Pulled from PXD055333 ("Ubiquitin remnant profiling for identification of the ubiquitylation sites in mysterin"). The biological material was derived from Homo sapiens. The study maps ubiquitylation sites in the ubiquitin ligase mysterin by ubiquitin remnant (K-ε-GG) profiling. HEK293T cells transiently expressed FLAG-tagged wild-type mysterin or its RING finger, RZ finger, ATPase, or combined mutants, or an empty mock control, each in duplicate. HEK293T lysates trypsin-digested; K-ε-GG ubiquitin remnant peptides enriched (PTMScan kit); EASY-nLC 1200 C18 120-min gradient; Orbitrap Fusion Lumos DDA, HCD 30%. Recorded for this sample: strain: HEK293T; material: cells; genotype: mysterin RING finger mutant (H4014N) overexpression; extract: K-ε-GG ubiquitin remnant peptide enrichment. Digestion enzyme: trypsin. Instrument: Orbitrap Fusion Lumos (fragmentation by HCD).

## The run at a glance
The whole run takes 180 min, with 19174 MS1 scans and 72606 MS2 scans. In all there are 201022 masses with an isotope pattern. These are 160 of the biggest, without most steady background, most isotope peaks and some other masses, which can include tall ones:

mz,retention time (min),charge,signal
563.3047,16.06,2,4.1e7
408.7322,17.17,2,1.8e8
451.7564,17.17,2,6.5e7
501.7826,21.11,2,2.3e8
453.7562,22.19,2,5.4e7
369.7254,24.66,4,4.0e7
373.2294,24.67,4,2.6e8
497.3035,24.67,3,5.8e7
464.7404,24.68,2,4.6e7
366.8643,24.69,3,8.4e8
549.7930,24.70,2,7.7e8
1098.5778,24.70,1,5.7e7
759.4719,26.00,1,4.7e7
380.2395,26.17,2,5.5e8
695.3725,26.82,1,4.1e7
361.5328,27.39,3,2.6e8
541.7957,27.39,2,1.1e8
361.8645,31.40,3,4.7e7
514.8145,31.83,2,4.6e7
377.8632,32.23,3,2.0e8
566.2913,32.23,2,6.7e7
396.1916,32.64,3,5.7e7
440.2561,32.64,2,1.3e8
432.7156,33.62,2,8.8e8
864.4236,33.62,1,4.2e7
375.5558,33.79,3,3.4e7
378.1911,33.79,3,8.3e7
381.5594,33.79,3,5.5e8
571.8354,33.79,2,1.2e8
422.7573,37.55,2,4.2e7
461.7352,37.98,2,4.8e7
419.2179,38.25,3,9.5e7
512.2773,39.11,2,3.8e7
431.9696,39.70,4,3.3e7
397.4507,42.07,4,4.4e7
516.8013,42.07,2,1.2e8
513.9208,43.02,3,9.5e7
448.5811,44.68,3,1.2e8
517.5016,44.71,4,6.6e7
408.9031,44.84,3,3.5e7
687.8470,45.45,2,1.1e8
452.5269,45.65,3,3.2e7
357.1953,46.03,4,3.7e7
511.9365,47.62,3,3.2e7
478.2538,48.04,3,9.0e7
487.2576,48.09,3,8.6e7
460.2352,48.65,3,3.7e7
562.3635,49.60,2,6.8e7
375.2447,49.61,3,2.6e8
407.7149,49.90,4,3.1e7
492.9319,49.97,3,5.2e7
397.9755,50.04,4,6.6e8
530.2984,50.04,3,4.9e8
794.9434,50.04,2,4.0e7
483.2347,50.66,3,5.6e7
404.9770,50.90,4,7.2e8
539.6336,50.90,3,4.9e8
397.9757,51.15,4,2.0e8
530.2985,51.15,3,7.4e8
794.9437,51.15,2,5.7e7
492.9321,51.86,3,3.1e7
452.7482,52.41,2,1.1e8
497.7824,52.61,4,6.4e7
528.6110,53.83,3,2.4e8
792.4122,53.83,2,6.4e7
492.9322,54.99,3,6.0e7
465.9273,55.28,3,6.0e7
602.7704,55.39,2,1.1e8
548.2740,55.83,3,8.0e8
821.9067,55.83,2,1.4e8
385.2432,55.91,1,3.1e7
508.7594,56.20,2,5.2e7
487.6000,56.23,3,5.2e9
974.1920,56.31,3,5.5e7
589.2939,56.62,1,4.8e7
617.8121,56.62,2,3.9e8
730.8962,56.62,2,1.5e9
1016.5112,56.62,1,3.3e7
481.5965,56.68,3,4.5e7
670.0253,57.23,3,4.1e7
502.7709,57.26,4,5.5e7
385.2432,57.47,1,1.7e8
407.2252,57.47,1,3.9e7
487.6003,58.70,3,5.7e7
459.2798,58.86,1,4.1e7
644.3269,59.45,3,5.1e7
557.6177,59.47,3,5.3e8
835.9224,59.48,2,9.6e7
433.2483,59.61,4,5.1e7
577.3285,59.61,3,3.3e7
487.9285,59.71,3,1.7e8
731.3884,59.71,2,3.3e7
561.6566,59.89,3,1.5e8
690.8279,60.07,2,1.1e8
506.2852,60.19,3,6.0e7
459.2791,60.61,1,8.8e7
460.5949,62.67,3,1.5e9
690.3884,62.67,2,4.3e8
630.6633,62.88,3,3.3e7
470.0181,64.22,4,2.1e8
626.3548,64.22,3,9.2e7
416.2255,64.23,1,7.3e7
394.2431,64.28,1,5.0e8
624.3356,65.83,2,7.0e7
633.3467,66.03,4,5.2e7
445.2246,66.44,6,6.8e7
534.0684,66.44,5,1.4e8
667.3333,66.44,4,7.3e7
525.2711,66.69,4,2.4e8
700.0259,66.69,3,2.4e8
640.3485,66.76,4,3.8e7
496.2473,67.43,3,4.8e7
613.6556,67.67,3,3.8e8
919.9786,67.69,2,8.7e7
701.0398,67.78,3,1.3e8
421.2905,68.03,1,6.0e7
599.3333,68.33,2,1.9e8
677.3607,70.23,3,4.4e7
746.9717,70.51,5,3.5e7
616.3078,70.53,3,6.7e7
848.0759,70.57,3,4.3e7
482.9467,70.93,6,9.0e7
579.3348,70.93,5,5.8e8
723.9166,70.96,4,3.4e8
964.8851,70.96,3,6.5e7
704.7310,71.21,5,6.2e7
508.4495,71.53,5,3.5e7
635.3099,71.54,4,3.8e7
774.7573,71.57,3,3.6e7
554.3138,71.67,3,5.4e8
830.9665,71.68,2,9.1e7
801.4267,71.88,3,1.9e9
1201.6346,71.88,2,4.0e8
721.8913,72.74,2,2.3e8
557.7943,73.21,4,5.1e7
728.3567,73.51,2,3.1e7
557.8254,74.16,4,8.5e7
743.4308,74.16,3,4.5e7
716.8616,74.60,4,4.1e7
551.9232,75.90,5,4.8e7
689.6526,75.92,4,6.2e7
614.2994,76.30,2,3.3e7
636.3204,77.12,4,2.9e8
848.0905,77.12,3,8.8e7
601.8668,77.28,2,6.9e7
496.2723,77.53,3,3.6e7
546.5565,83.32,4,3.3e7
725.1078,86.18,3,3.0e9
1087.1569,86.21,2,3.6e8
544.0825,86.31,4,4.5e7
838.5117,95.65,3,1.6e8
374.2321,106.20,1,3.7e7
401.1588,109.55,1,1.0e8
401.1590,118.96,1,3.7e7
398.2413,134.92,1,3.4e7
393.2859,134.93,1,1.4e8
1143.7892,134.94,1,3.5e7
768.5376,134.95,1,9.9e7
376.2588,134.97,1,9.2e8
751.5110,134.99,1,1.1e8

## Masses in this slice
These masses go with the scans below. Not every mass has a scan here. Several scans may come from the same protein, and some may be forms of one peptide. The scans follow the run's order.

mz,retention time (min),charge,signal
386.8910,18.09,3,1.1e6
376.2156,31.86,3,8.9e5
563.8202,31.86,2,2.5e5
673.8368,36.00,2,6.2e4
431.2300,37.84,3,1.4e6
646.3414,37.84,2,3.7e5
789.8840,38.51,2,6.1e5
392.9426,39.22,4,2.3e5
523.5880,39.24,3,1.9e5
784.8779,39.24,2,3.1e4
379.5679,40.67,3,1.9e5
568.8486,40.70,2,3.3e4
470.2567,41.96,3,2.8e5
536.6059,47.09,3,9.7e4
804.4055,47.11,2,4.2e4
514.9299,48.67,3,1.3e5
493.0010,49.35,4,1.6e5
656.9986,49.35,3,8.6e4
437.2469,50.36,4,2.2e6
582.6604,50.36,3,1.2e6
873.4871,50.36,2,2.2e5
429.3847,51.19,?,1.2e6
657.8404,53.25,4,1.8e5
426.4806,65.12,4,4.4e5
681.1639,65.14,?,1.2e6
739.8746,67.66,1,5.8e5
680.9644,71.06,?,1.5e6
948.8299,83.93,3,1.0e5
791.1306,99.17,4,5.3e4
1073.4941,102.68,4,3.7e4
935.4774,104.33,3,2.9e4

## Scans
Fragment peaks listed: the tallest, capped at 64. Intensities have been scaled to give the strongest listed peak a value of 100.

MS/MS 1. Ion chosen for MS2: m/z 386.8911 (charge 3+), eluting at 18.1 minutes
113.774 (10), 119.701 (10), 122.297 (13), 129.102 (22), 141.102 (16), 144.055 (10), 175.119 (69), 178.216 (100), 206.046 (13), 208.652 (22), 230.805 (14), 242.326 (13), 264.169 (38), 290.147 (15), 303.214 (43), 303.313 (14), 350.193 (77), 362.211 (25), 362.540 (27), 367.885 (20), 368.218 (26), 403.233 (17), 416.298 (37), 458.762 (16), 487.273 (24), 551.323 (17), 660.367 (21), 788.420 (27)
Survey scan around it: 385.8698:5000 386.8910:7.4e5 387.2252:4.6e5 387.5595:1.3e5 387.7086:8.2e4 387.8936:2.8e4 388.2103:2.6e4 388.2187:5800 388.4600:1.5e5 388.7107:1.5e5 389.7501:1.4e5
Assignment: K(+114.04)KQDELKR
ID confidence: toss-up
Other possibilities: KK(+114.04)QDELKR (toss-up)
The doubt is over which residue is modified.
From: ATP synthase F(0) complex subunit e, mitochondrial (ATP5ME, P56385)
Explained peaks (first sequence): y1 175.119, y3(2+) 208.652, y4-H2O(2+) 264.169, y2 303.214, y3 416.298, y7(2+) 458.762, y5 660.367, y6 788.420

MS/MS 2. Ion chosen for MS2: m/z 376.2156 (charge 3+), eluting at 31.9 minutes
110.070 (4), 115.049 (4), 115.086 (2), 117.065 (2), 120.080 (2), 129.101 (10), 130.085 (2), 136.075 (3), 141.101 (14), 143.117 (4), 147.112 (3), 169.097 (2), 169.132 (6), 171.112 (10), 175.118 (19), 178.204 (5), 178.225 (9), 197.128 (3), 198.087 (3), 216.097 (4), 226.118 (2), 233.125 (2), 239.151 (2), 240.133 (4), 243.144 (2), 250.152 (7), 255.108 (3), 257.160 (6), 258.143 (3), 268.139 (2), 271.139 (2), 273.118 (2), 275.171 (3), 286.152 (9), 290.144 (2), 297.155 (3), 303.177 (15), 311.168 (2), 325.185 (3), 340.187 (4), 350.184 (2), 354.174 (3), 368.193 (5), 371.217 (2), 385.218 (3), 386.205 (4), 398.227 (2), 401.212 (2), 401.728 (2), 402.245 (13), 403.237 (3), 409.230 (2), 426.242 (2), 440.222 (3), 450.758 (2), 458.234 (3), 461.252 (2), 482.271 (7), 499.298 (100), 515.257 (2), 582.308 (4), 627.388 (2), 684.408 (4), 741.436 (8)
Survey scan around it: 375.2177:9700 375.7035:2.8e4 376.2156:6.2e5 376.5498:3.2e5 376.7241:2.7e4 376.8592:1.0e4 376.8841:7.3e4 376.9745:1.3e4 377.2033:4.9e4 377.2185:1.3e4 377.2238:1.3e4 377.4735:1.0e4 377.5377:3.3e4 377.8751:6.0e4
Assignment: LGSQK(+114.04)PVQR
ID confidence: near certain
Other possibilities: none found
From: Tonsoku-like protein (TONSL, Q96HA7)
Explained peaks: a2 143.117, int(PV-CO) 169.132, b2 171.112, y1 175.118, int(PV) 197.128, int(SQ-H2O) 198.087, int(SQ) 216.097, b3-H2O 240.133, y4(2+) 250.152, int(GSQ-H2O) 255.108, b3 258.143, int(GSQ) 273.118, y2-NH3 286.152, y2 303.177, int(PVQ) 325.185, b4-H2O 368.193, y5(2+) 371.217, y3-NH3 385.218, b4 386.205, y3 402.245, int(SQK(+114.04)-H2O) 440.222, int(SQK(+114.04)) 458.234, y4-NH3 482.271, y4 499.298, int(GSQK(+114.04)) 515.257, y5 741.436

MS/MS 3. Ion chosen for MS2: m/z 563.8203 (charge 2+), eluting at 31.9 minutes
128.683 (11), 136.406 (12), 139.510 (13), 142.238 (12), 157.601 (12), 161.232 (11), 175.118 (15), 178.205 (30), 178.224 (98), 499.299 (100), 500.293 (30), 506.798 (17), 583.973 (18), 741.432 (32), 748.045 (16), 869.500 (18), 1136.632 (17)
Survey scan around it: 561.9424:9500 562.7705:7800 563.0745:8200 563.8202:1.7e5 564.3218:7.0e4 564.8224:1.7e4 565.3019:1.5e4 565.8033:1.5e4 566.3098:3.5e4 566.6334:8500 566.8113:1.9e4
Same neutral mass as scan 2, in a different charge state and at about the same time. Shared peaks include that scan's y1, y4 and y5.
Assignment: LGSQK(+114.04)PVQR
ID confidence: near certain
Other possibilities: none found
From: Tonsoku-like protein (TONSL, Q96HA7)
Explained peaks: y1 175.118, y4 499.299, y5 741.432, y6 869.500

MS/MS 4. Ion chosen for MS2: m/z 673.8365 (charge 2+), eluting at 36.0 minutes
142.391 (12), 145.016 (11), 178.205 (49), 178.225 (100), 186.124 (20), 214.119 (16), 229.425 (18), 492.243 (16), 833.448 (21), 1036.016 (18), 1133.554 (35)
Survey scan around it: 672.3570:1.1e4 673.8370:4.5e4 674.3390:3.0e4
Assignment: NVGNESDIK(+114.04)TR
ID confidence: toss-up
Other possibilities: none found
From: 2-5A-dependent ribonuclease (RNASEL, Q05823), if the peptide is right
Explained peaks: a2 186.124, b2 214.119, y6 833.448, y9 1133.554

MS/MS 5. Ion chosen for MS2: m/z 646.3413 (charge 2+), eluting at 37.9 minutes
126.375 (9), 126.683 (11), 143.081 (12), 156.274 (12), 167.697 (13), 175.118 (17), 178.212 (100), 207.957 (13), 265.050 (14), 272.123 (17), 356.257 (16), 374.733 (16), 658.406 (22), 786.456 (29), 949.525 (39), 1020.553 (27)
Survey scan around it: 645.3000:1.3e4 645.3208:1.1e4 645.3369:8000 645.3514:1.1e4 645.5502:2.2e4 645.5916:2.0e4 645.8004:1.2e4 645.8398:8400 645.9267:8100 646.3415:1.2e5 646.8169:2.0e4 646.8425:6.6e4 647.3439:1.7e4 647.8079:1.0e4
Assignment: AAEAYQK(+114.04)QLR
ID confidence: near certain
Other possibilities: none found
From: Tonsoku-like protein (TONSL, Q96HA7)
Explained peaks: b2 143.081, y1 175.118, b3 272.123, y4 658.406, y5 786.456, y6 949.525, y7 1020.553

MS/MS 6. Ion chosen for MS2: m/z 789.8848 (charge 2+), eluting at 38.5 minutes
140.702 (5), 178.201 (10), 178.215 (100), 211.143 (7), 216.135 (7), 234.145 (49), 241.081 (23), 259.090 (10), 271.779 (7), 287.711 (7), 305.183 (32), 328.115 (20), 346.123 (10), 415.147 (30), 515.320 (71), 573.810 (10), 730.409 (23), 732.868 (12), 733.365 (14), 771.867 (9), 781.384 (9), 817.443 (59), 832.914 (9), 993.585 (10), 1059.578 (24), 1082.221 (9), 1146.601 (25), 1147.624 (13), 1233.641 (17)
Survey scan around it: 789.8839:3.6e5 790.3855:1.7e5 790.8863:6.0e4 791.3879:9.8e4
Assignment: (+42.01)-SESSSK(+114.04)SSQPLASK
ID confidence: near certain
Other possibilities: none found
From: High mobility group protein HMG-I/HMG-Y (HMGA1, P17096)
Explained peaks: int(PL) 211.143, y2-H2O 216.135, y2 234.145, b2-H2O 241.081, b2 259.090, y3 305.183, b3-H2O 328.115, b3 346.123, b4-H2O 415.147, y5 515.320, y10(2+) 573.810, y7 730.409, y8 817.443, y9 1059.578, y10 1146.601, y11 1233.641

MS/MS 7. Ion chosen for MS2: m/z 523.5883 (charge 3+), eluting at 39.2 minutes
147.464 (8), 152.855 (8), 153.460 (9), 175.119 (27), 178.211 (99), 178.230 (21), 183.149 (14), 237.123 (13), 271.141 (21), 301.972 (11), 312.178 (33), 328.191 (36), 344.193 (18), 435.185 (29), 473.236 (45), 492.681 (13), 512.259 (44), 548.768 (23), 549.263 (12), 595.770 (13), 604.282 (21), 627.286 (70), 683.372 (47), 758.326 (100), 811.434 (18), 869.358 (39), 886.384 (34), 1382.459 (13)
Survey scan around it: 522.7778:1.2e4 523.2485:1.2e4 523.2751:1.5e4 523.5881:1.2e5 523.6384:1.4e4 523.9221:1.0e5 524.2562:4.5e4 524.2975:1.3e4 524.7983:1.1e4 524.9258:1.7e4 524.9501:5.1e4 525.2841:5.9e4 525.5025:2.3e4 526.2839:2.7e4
Assignment: TK(+114.04)EPIQMDAEHR
ID confidence: near certain
Other possibilities: none found
From: HAUS augmin-like complex subunit 6 (HAUS6, Q7Z4H7)
Explained peaks: y1 175.119, b3(2+) 237.123, y2 312.178, b2 344.193, y7-NH3(2+) 435.185, b3 473.236, y4 512.259, y9(2+) 548.768, y10-H2O(2+) 604.282, y5 627.286, b5 683.372, y6 758.326, b6 811.434, y7-NH3 869.358, y7 886.384

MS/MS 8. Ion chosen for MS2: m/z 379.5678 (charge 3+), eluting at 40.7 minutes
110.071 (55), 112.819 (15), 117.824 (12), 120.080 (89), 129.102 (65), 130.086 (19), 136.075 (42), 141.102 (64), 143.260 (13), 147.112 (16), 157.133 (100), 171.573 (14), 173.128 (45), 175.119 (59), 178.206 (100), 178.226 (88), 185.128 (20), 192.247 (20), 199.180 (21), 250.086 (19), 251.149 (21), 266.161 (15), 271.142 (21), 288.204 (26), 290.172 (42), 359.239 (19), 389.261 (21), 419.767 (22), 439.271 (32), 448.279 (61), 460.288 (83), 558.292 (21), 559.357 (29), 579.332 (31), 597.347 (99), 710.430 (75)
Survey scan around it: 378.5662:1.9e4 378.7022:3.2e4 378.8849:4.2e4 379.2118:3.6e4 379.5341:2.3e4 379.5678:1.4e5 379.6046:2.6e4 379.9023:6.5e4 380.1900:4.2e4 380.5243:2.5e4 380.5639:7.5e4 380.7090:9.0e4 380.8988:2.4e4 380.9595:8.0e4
Assignment: ALK(+114.04)LHTALR
ID confidence: near certain
Other possibilities: none found
From: Tonsoku-like protein (TONSL, Q96HA7)
Explained peaks: H immonium 110.071, a2 157.133, y1 175.119, b2 185.128, int(LH) 251.149, y2 288.204, y5-H2O(2+) 290.172, y3 359.239, y4 460.288, y5-H2O 579.332, y5 597.347, y6 710.430

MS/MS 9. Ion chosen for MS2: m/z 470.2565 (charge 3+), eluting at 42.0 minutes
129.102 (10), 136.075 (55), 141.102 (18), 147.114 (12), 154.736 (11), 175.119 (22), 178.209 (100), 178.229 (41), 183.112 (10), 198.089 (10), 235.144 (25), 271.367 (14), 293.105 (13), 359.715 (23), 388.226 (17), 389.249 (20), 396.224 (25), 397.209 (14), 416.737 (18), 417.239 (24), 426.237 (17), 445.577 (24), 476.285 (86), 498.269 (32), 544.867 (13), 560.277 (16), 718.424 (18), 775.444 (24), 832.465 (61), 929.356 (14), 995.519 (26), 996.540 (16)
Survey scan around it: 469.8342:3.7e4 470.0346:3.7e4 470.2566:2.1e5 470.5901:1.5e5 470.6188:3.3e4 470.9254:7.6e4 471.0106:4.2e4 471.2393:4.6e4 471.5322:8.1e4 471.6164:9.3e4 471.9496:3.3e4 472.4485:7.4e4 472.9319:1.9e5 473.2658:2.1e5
Assignment: QSVVYGGK(+114.04)STIR
ID confidence: near certain
Other possibilities: none found
From: U4/U6 small nuclear ribonucleoprotein Prp31 (PRPF31, Q8WWY3)
Explained peaks: Y immonium 136.075, y1 175.119, b2-H2O 198.089, y5(2+) 359.715, y6(2+) 388.226, y3 389.249, b4-H2O 396.224, b4-NH3 397.209, y7(2+) 416.737, y4 476.285, y8(2+) 498.269, b5-NH3 560.277, y5 718.424, y6 775.444, y7 832.465, y8 995.519

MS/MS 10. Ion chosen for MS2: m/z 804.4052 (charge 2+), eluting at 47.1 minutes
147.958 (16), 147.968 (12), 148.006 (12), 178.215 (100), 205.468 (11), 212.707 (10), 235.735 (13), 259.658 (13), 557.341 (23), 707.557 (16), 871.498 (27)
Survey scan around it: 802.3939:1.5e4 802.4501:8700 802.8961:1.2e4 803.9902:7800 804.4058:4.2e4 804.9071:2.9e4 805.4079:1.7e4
Assignment: NTESSAFGGSLPAK(+114.04)K
ID confidence: toss-up
Other possibilities: NTESSAFGGSLPAKK(+114.04) (long shot)
The doubt is over which residue is modified.
From: HAUS augmin-like complex subunit 6 (HAUS6, Q7Z4H7), if the peptide is right
Explained peaks (first sequence): y4 557.341, y8 871.498

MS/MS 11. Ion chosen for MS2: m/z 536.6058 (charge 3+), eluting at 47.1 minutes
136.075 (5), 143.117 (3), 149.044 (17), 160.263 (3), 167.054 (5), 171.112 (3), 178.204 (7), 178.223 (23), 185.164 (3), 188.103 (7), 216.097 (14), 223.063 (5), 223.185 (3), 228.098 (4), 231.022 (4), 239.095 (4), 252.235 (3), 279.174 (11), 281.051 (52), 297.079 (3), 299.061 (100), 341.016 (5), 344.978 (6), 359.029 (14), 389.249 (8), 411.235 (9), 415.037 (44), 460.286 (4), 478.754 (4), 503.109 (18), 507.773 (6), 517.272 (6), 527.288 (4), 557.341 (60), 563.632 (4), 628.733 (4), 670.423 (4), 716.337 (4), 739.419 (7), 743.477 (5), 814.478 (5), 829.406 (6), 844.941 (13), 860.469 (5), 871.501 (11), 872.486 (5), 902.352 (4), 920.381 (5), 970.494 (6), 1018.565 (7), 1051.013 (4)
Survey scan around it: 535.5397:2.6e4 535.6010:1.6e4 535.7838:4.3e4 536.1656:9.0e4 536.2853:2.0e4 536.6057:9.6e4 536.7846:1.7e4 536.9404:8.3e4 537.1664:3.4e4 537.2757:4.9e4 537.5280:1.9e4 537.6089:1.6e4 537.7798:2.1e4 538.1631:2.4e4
Assignment: NTESSAFGGSLPAK(+114.04)K
ID confidence: toss-up
Other possibilities: NTESSAFGGSLPAKK(+114.04) (toss-up)
The doubt is over which residue is modified.
From: HAUS augmin-like complex subunit 6 (HAUS6, Q7Z4H7)
Explained peaks (first sequence): a2 188.103, b2 216.097, y4(2+) 279.174, y2 389.249, int(PAK(+114.04)) 411.235, y3 460.286, y4 557.341, y5 670.423, y7 814.478, y8 871.501, b10-H2O 920.381, y9 1018.565

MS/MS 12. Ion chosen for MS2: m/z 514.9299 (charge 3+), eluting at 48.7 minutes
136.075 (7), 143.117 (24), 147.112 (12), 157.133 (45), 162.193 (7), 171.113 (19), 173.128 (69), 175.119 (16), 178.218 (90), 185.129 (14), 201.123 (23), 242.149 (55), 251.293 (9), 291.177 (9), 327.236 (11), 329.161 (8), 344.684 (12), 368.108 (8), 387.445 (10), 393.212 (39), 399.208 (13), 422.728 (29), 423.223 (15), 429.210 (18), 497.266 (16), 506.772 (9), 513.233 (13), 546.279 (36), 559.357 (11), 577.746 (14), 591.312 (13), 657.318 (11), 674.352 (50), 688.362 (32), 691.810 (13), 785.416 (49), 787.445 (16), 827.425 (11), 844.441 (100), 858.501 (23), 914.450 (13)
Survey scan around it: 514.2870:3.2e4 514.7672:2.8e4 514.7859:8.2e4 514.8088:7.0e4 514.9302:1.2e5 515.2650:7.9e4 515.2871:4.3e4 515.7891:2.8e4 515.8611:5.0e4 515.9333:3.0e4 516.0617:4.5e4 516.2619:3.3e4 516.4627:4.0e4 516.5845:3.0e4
Assignment: SLDAK(+114.04)EPPSDLTR
ID confidence: near certain
Other possibilities: none found
From: HAUS augmin-like complex subunit 6 (HAUS6, Q7Z4H7)
Explained peaks: a2 173.128, y1 175.119, b2 201.123, y6(2+) 344.684, y7(2+) 393.212, int(DAK(+114.04)) 429.210, y5 591.312, y6 688.362, y7 785.416, y8 914.450

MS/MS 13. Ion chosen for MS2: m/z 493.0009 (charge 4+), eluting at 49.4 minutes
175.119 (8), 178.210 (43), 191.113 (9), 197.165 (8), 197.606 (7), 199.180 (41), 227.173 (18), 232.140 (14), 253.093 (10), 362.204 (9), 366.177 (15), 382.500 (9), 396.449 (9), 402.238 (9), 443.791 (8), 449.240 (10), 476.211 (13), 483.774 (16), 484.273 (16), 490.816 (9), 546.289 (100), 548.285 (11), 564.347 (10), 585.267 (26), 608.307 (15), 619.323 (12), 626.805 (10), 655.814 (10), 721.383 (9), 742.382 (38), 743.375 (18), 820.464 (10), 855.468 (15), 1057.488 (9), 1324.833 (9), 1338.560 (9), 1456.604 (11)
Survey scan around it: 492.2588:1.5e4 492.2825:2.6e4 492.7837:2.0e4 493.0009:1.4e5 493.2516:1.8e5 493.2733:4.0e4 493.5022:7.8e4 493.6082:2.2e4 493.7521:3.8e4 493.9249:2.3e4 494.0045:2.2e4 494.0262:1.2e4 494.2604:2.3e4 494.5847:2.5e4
Assignment: ILDHLEVSC(+57.02)NK(+114.04)PSTNK
ID confidence: very likely
Other possibilities: none found
From: HAUS augmin-like complex subunit 6 (HAUS6, Q7Z4H7)
Explained peaks: a2 199.180, b2 227.173, y3 362.204, int(LDH) 366.177, y4 449.240, y5 546.289, b15(3+) 608.307, b6 721.383, b7 820.464

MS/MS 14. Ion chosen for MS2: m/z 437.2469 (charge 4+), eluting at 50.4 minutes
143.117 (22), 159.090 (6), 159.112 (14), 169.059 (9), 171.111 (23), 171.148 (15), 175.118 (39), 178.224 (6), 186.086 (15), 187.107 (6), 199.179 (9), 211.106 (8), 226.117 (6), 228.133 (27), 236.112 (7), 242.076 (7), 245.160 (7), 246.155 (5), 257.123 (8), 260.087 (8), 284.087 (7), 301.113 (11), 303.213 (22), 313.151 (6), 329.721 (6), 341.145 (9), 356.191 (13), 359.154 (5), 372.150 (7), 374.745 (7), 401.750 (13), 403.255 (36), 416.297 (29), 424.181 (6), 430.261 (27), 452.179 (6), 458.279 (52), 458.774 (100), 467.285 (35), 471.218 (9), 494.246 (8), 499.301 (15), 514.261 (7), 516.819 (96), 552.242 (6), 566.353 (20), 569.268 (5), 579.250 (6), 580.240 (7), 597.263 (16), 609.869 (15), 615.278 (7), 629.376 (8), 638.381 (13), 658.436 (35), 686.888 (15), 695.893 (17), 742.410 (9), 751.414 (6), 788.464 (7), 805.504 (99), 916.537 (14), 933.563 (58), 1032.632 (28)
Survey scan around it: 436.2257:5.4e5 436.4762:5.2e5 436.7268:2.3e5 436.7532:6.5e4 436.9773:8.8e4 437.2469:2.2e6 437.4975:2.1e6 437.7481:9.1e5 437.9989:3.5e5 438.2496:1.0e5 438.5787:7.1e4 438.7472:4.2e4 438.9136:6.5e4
Assignment: VAGQDGSVVQFK(+114.04)IKR
ID confidence: near certain
Other possibilities: none found
From: Small ubiquitin-related modifier 2 (SUMO2, P61956) (or a close relative)
Explained peaks: a2 143.117, int(SV-CO) 159.112, b2 171.111, y1 175.118, int(GQ) 186.086, int(SV) 187.107, b3 228.133, int(DGS-H2O) 242.076, int(AGQ) 257.123, int(DGS) 260.087, int(GQD) 301.113, y2 303.213, y4(2+) 329.721, b4 356.191, int(DGSV) 359.154, int(AGQD) 372.150, y5(2+) 403.255, y3 416.297, y6-NH3(2+) 458.774, y6(2+) 467.285, b5 471.218, y7(2+) 516.819, y8(2+) 566.353, b7-H2O 597.263, y9(2+) 609.869, b7 615.278, y10-H2O(2+) 629.376, y10(2+) 638.381, y4 658.436, y11-H2O(2+) 686.888, y11(2+) 695.893, y12-NH3(2+) 751.414, y5 805.504, y6-NH3 916.537, y6 933.563, y7 1032.632

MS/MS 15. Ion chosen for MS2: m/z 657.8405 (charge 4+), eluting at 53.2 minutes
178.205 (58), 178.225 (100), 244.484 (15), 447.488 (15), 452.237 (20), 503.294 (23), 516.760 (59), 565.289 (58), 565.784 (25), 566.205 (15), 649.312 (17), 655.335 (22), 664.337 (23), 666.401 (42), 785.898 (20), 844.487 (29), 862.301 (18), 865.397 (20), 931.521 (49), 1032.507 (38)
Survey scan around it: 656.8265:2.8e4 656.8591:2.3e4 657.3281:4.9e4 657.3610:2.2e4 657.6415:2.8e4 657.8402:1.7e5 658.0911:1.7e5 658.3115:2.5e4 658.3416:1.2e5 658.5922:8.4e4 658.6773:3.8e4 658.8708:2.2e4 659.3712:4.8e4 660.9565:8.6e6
Assignment: HVLTSHIDEPPTQNQSDLLNK(+114.04)K
ID confidence: likely
Other possibilities: HVLTSHIDEPPTQNQSDLLNKK(+114.04) (long shot)
The doubt is over which residue is modified.
From: HAUS augmin-like complex subunit 6 (HAUS6, Q7Z4H7)
Explained peaks (first sequence): b8(2+) 452.237, y3 503.294, b9(2+) 516.760, b10(2+) 565.289, b12-H2O(2+) 655.335, b12(2+) 664.337, y6 844.487, y7 931.521, b9 1032.507

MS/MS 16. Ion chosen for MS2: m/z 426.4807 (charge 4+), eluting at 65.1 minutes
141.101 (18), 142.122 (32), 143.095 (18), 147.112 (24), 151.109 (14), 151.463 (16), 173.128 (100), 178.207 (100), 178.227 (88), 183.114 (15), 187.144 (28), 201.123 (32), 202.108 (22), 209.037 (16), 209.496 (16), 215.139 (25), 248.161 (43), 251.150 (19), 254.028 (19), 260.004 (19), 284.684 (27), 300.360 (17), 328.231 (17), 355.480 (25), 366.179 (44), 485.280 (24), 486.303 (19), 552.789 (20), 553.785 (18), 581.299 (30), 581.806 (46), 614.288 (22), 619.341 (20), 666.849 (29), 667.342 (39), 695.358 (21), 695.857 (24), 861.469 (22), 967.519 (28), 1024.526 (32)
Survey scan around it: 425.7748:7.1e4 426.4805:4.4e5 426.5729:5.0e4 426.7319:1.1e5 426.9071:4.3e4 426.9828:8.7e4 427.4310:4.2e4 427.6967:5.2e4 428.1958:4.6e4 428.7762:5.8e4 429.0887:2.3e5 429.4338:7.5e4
Assignment: LTVDLHYLEK(+114.04)ETK
ID confidence: near certain
Other possibilities: none found
From: HAUS augmin-like complex subunit 6 (HAUS6, Q7Z4H7)
Explained peaks: y1 147.112, a2 187.144, b2 215.139, y2 248.161, y5-NH3(2+) 366.179, y8(2+) 581.299, y4 619.341, y10(2+) 695.358, y10(2+) 13C 695.857, y6 861.469, y7 1024.526

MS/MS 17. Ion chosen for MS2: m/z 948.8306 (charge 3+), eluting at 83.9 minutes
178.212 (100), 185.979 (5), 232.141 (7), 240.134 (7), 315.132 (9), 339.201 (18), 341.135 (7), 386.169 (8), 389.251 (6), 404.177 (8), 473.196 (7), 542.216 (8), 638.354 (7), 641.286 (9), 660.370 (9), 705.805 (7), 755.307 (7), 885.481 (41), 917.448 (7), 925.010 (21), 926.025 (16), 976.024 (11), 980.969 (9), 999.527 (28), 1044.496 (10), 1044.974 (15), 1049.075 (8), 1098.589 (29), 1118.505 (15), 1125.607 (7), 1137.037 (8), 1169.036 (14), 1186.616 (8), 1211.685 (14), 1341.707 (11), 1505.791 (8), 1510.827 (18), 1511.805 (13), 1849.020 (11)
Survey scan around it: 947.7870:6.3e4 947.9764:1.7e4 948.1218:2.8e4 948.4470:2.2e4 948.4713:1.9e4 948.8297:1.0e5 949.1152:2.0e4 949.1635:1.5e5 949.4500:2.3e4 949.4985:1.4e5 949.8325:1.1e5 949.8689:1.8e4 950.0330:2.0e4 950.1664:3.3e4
Assignment: SSGTASSVAFTPLQGLEIVNPQAAEK(+114.04)K
ID confidence: very likely
Other possibilities: none found
From: U4/U6 small nuclear ribonucleoprotein Prp31 (PRPF31, Q8WWY3)
Explained peaks: b4-H2O 315.132, int(PLQ) 339.201, b5-H2O 386.169, y2 389.251, b5 404.177, b6-H2O 473.196, int(PLQGLE) 638.354, y5 660.370, y7 885.481, y16(2+) 925.010, y8 999.527, y18(2+) 1049.075, y9 1098.589, y20-NH3(2+) 1125.607, y10 1211.685, y13 1510.827, y16 1849.020

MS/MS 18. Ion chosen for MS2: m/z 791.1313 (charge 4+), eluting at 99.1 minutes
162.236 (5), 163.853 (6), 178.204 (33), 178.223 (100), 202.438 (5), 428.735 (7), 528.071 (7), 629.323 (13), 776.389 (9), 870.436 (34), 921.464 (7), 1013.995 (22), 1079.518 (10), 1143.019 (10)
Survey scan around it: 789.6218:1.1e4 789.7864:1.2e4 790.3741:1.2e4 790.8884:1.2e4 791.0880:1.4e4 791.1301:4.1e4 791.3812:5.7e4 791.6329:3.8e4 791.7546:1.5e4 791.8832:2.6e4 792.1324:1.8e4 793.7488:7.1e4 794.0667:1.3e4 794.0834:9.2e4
Assignment: K(+114.04)ADSIFTEEGETPAWLEQMIAHTTWR
ID confidence: toss-up
Other possibilities: none found
From: Negative elongation factor C/D (NELFCD, Q8IXH7), if the peptide is right
Explained peaks: b5 629.323, b6 776.389, y14(2+) 870.436, y17(2+) 1013.995, y19(2+) 1143.019

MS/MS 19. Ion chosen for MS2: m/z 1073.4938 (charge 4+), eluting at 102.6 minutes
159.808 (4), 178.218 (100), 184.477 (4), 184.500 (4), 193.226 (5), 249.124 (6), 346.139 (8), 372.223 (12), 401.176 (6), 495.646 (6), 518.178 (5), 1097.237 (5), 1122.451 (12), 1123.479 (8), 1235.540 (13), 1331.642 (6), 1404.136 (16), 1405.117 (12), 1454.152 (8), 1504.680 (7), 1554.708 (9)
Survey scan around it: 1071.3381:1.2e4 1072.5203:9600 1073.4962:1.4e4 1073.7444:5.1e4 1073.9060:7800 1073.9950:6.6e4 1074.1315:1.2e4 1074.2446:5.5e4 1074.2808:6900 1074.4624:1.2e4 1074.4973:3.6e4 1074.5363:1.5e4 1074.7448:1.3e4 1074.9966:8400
Assignment: EFSMADFLLETTVSDFGQSHLTEEK(+114.04)VISDC(+57.02)EC(+57.02)VPQK
ID confidence: toss-up
Other possibilities: none found
From: HAUS augmin-like complex subunit 6 (HAUS6, Q7Z4H7), if the peptide is right
Explained peaks: a2 249.124, b3-H2O 346.139, y3 372.223, y9 1122.451, y10 1235.540, y23(2+) 1404.136, y26(2+) 1554.708

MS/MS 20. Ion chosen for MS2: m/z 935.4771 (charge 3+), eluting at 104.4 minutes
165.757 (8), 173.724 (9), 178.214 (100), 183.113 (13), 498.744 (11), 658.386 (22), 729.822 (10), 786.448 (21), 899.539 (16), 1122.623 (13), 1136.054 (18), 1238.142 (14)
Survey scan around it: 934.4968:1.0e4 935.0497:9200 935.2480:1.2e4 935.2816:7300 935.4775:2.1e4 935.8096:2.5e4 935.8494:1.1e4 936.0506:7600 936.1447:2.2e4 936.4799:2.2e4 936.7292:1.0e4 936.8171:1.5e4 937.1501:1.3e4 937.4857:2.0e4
Assignment: VTEPYNDLVK(+114.04)EELNM(+15.99)IQGALELR
ID confidence: toss-up
Other possibilities: none found
From: Metal transporter CNNM4 (CNNM4, Q6P4Q7), if the peptide is right
Explained peaks: b2-H2O 183.113, y6 658.386, y7 786.448, y8 899.539, y20(2+) 1238.142

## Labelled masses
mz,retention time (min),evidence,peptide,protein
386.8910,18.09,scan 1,K(+114.04)KQDELKR (site uncertain),ATP5ME
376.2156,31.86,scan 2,LGSQK(+114.04)PVQR,TONSL
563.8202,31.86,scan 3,LGSQK(+114.04)PVQR,TONSL
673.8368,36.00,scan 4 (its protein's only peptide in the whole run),NVGNESDIK(+114.04)TR (uncertain),"RNASEL, if the peptide is right (rests on one peptide)"
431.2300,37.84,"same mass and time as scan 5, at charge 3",AAEAYQK(+114.04)QLR,TONSL
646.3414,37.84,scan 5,AAEAYQK(+114.04)QLR,TONSL
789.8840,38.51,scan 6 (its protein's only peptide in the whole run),(+42.01)-SESSSK(+114.04)SSQPLASK,HMGA1 (rests on one peptide)
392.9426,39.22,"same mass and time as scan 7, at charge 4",TK(+114.04)EPIQMDAEHR,HAUS6
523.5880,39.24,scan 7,TK(+114.04)EPIQMDAEHR,HAUS6
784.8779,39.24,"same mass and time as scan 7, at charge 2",TK(+114.04)EPIQMDAEHR,HAUS6
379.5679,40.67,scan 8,ALK(+114.04)LHTALR,TONSL
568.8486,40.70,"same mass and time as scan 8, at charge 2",ALK(+114.04)LHTALR,TONSL
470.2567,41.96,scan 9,QSVVYGGK(+114.04)STIR,PRPF31
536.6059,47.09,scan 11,NTESSAFGGSLPAK(+114.04)K (site uncertain),HAUS6
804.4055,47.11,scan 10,NTESSAFGGSLPAK(+114.04)K (uncertain),"HAUS6, if the peptide is right"
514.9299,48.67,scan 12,SLDAK(+114.04)EPPSDLTR,HAUS6
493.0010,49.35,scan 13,ILDHLEVSC(+57.02)NK(+114.04)PSTNK,HAUS6
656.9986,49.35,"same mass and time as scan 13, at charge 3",ILDHLEVSC(+57.02)NK(+114.04)PSTNK,HAUS6
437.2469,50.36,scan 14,VAGQDGSVVQFK(+114.04)IKR,SUMO2 (or a close relative)
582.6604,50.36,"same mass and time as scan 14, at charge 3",VAGQDGSVVQFK(+114.04)IKR,SUMO2 (or a close relative)
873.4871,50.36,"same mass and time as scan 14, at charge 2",VAGQDGSVVQFK(+114.04)IKR,SUMO2 (or a close relative)
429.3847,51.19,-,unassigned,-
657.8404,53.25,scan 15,HVLTSHIDEPPTQNQSDLLNK(+114.04)K (site uncertain),HAUS6
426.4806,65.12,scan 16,LTVDLHYLEK(+114.04)ETK,HAUS6
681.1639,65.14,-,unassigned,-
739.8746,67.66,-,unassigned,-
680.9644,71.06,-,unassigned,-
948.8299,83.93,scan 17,SSGTASSVAFTPLQGLEIVNPQAAEK(+114.04)K,PRPF31
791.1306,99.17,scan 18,K(+114.04)ADSIFTEEGETPAWLEQMIAHTTWR (uncertain),"NELFCD, if the peptide is right"
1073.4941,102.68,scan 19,EFSMADFLLETTVSDFGQSHLTEEK(+114.04)VISDC(+57.02)EC(+57.02)VPQK (uncertain),"HAUS6, if the peptide is right"
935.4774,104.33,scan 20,VTEPYNDLVK(+114.04)EELNM(+15.99)IQGALELR (uncertain),"CNNM4, if the peptide is right"

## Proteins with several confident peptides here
- Scans 2, 3, 5 and 8: 3 peptides of Tonsoku-like protein (TONSL, Q96HA7). These scans cover residues 271-279, 330-339 and 1065-1073 of its 1378 residues.
- Scans 7, 11, 12, 13, 15 and 16: 6 peptides of HAUS augmin-like complex subunit 6 (HAUS6, Q7Z4H7). These scans cover residues 330-342, 515-529, 607-618, 669-690, 735-750 and 943-955 of its 955 residues. Scans 10 and 19 may belong here too.
- Scans 9 and 17: 2 peptides of U4/U6 small nuclear ribonucleoprotein Prp31 (PRPF31, Q8WWY3). These scans cover residues 431-442 and 445-471 of its 499 residues.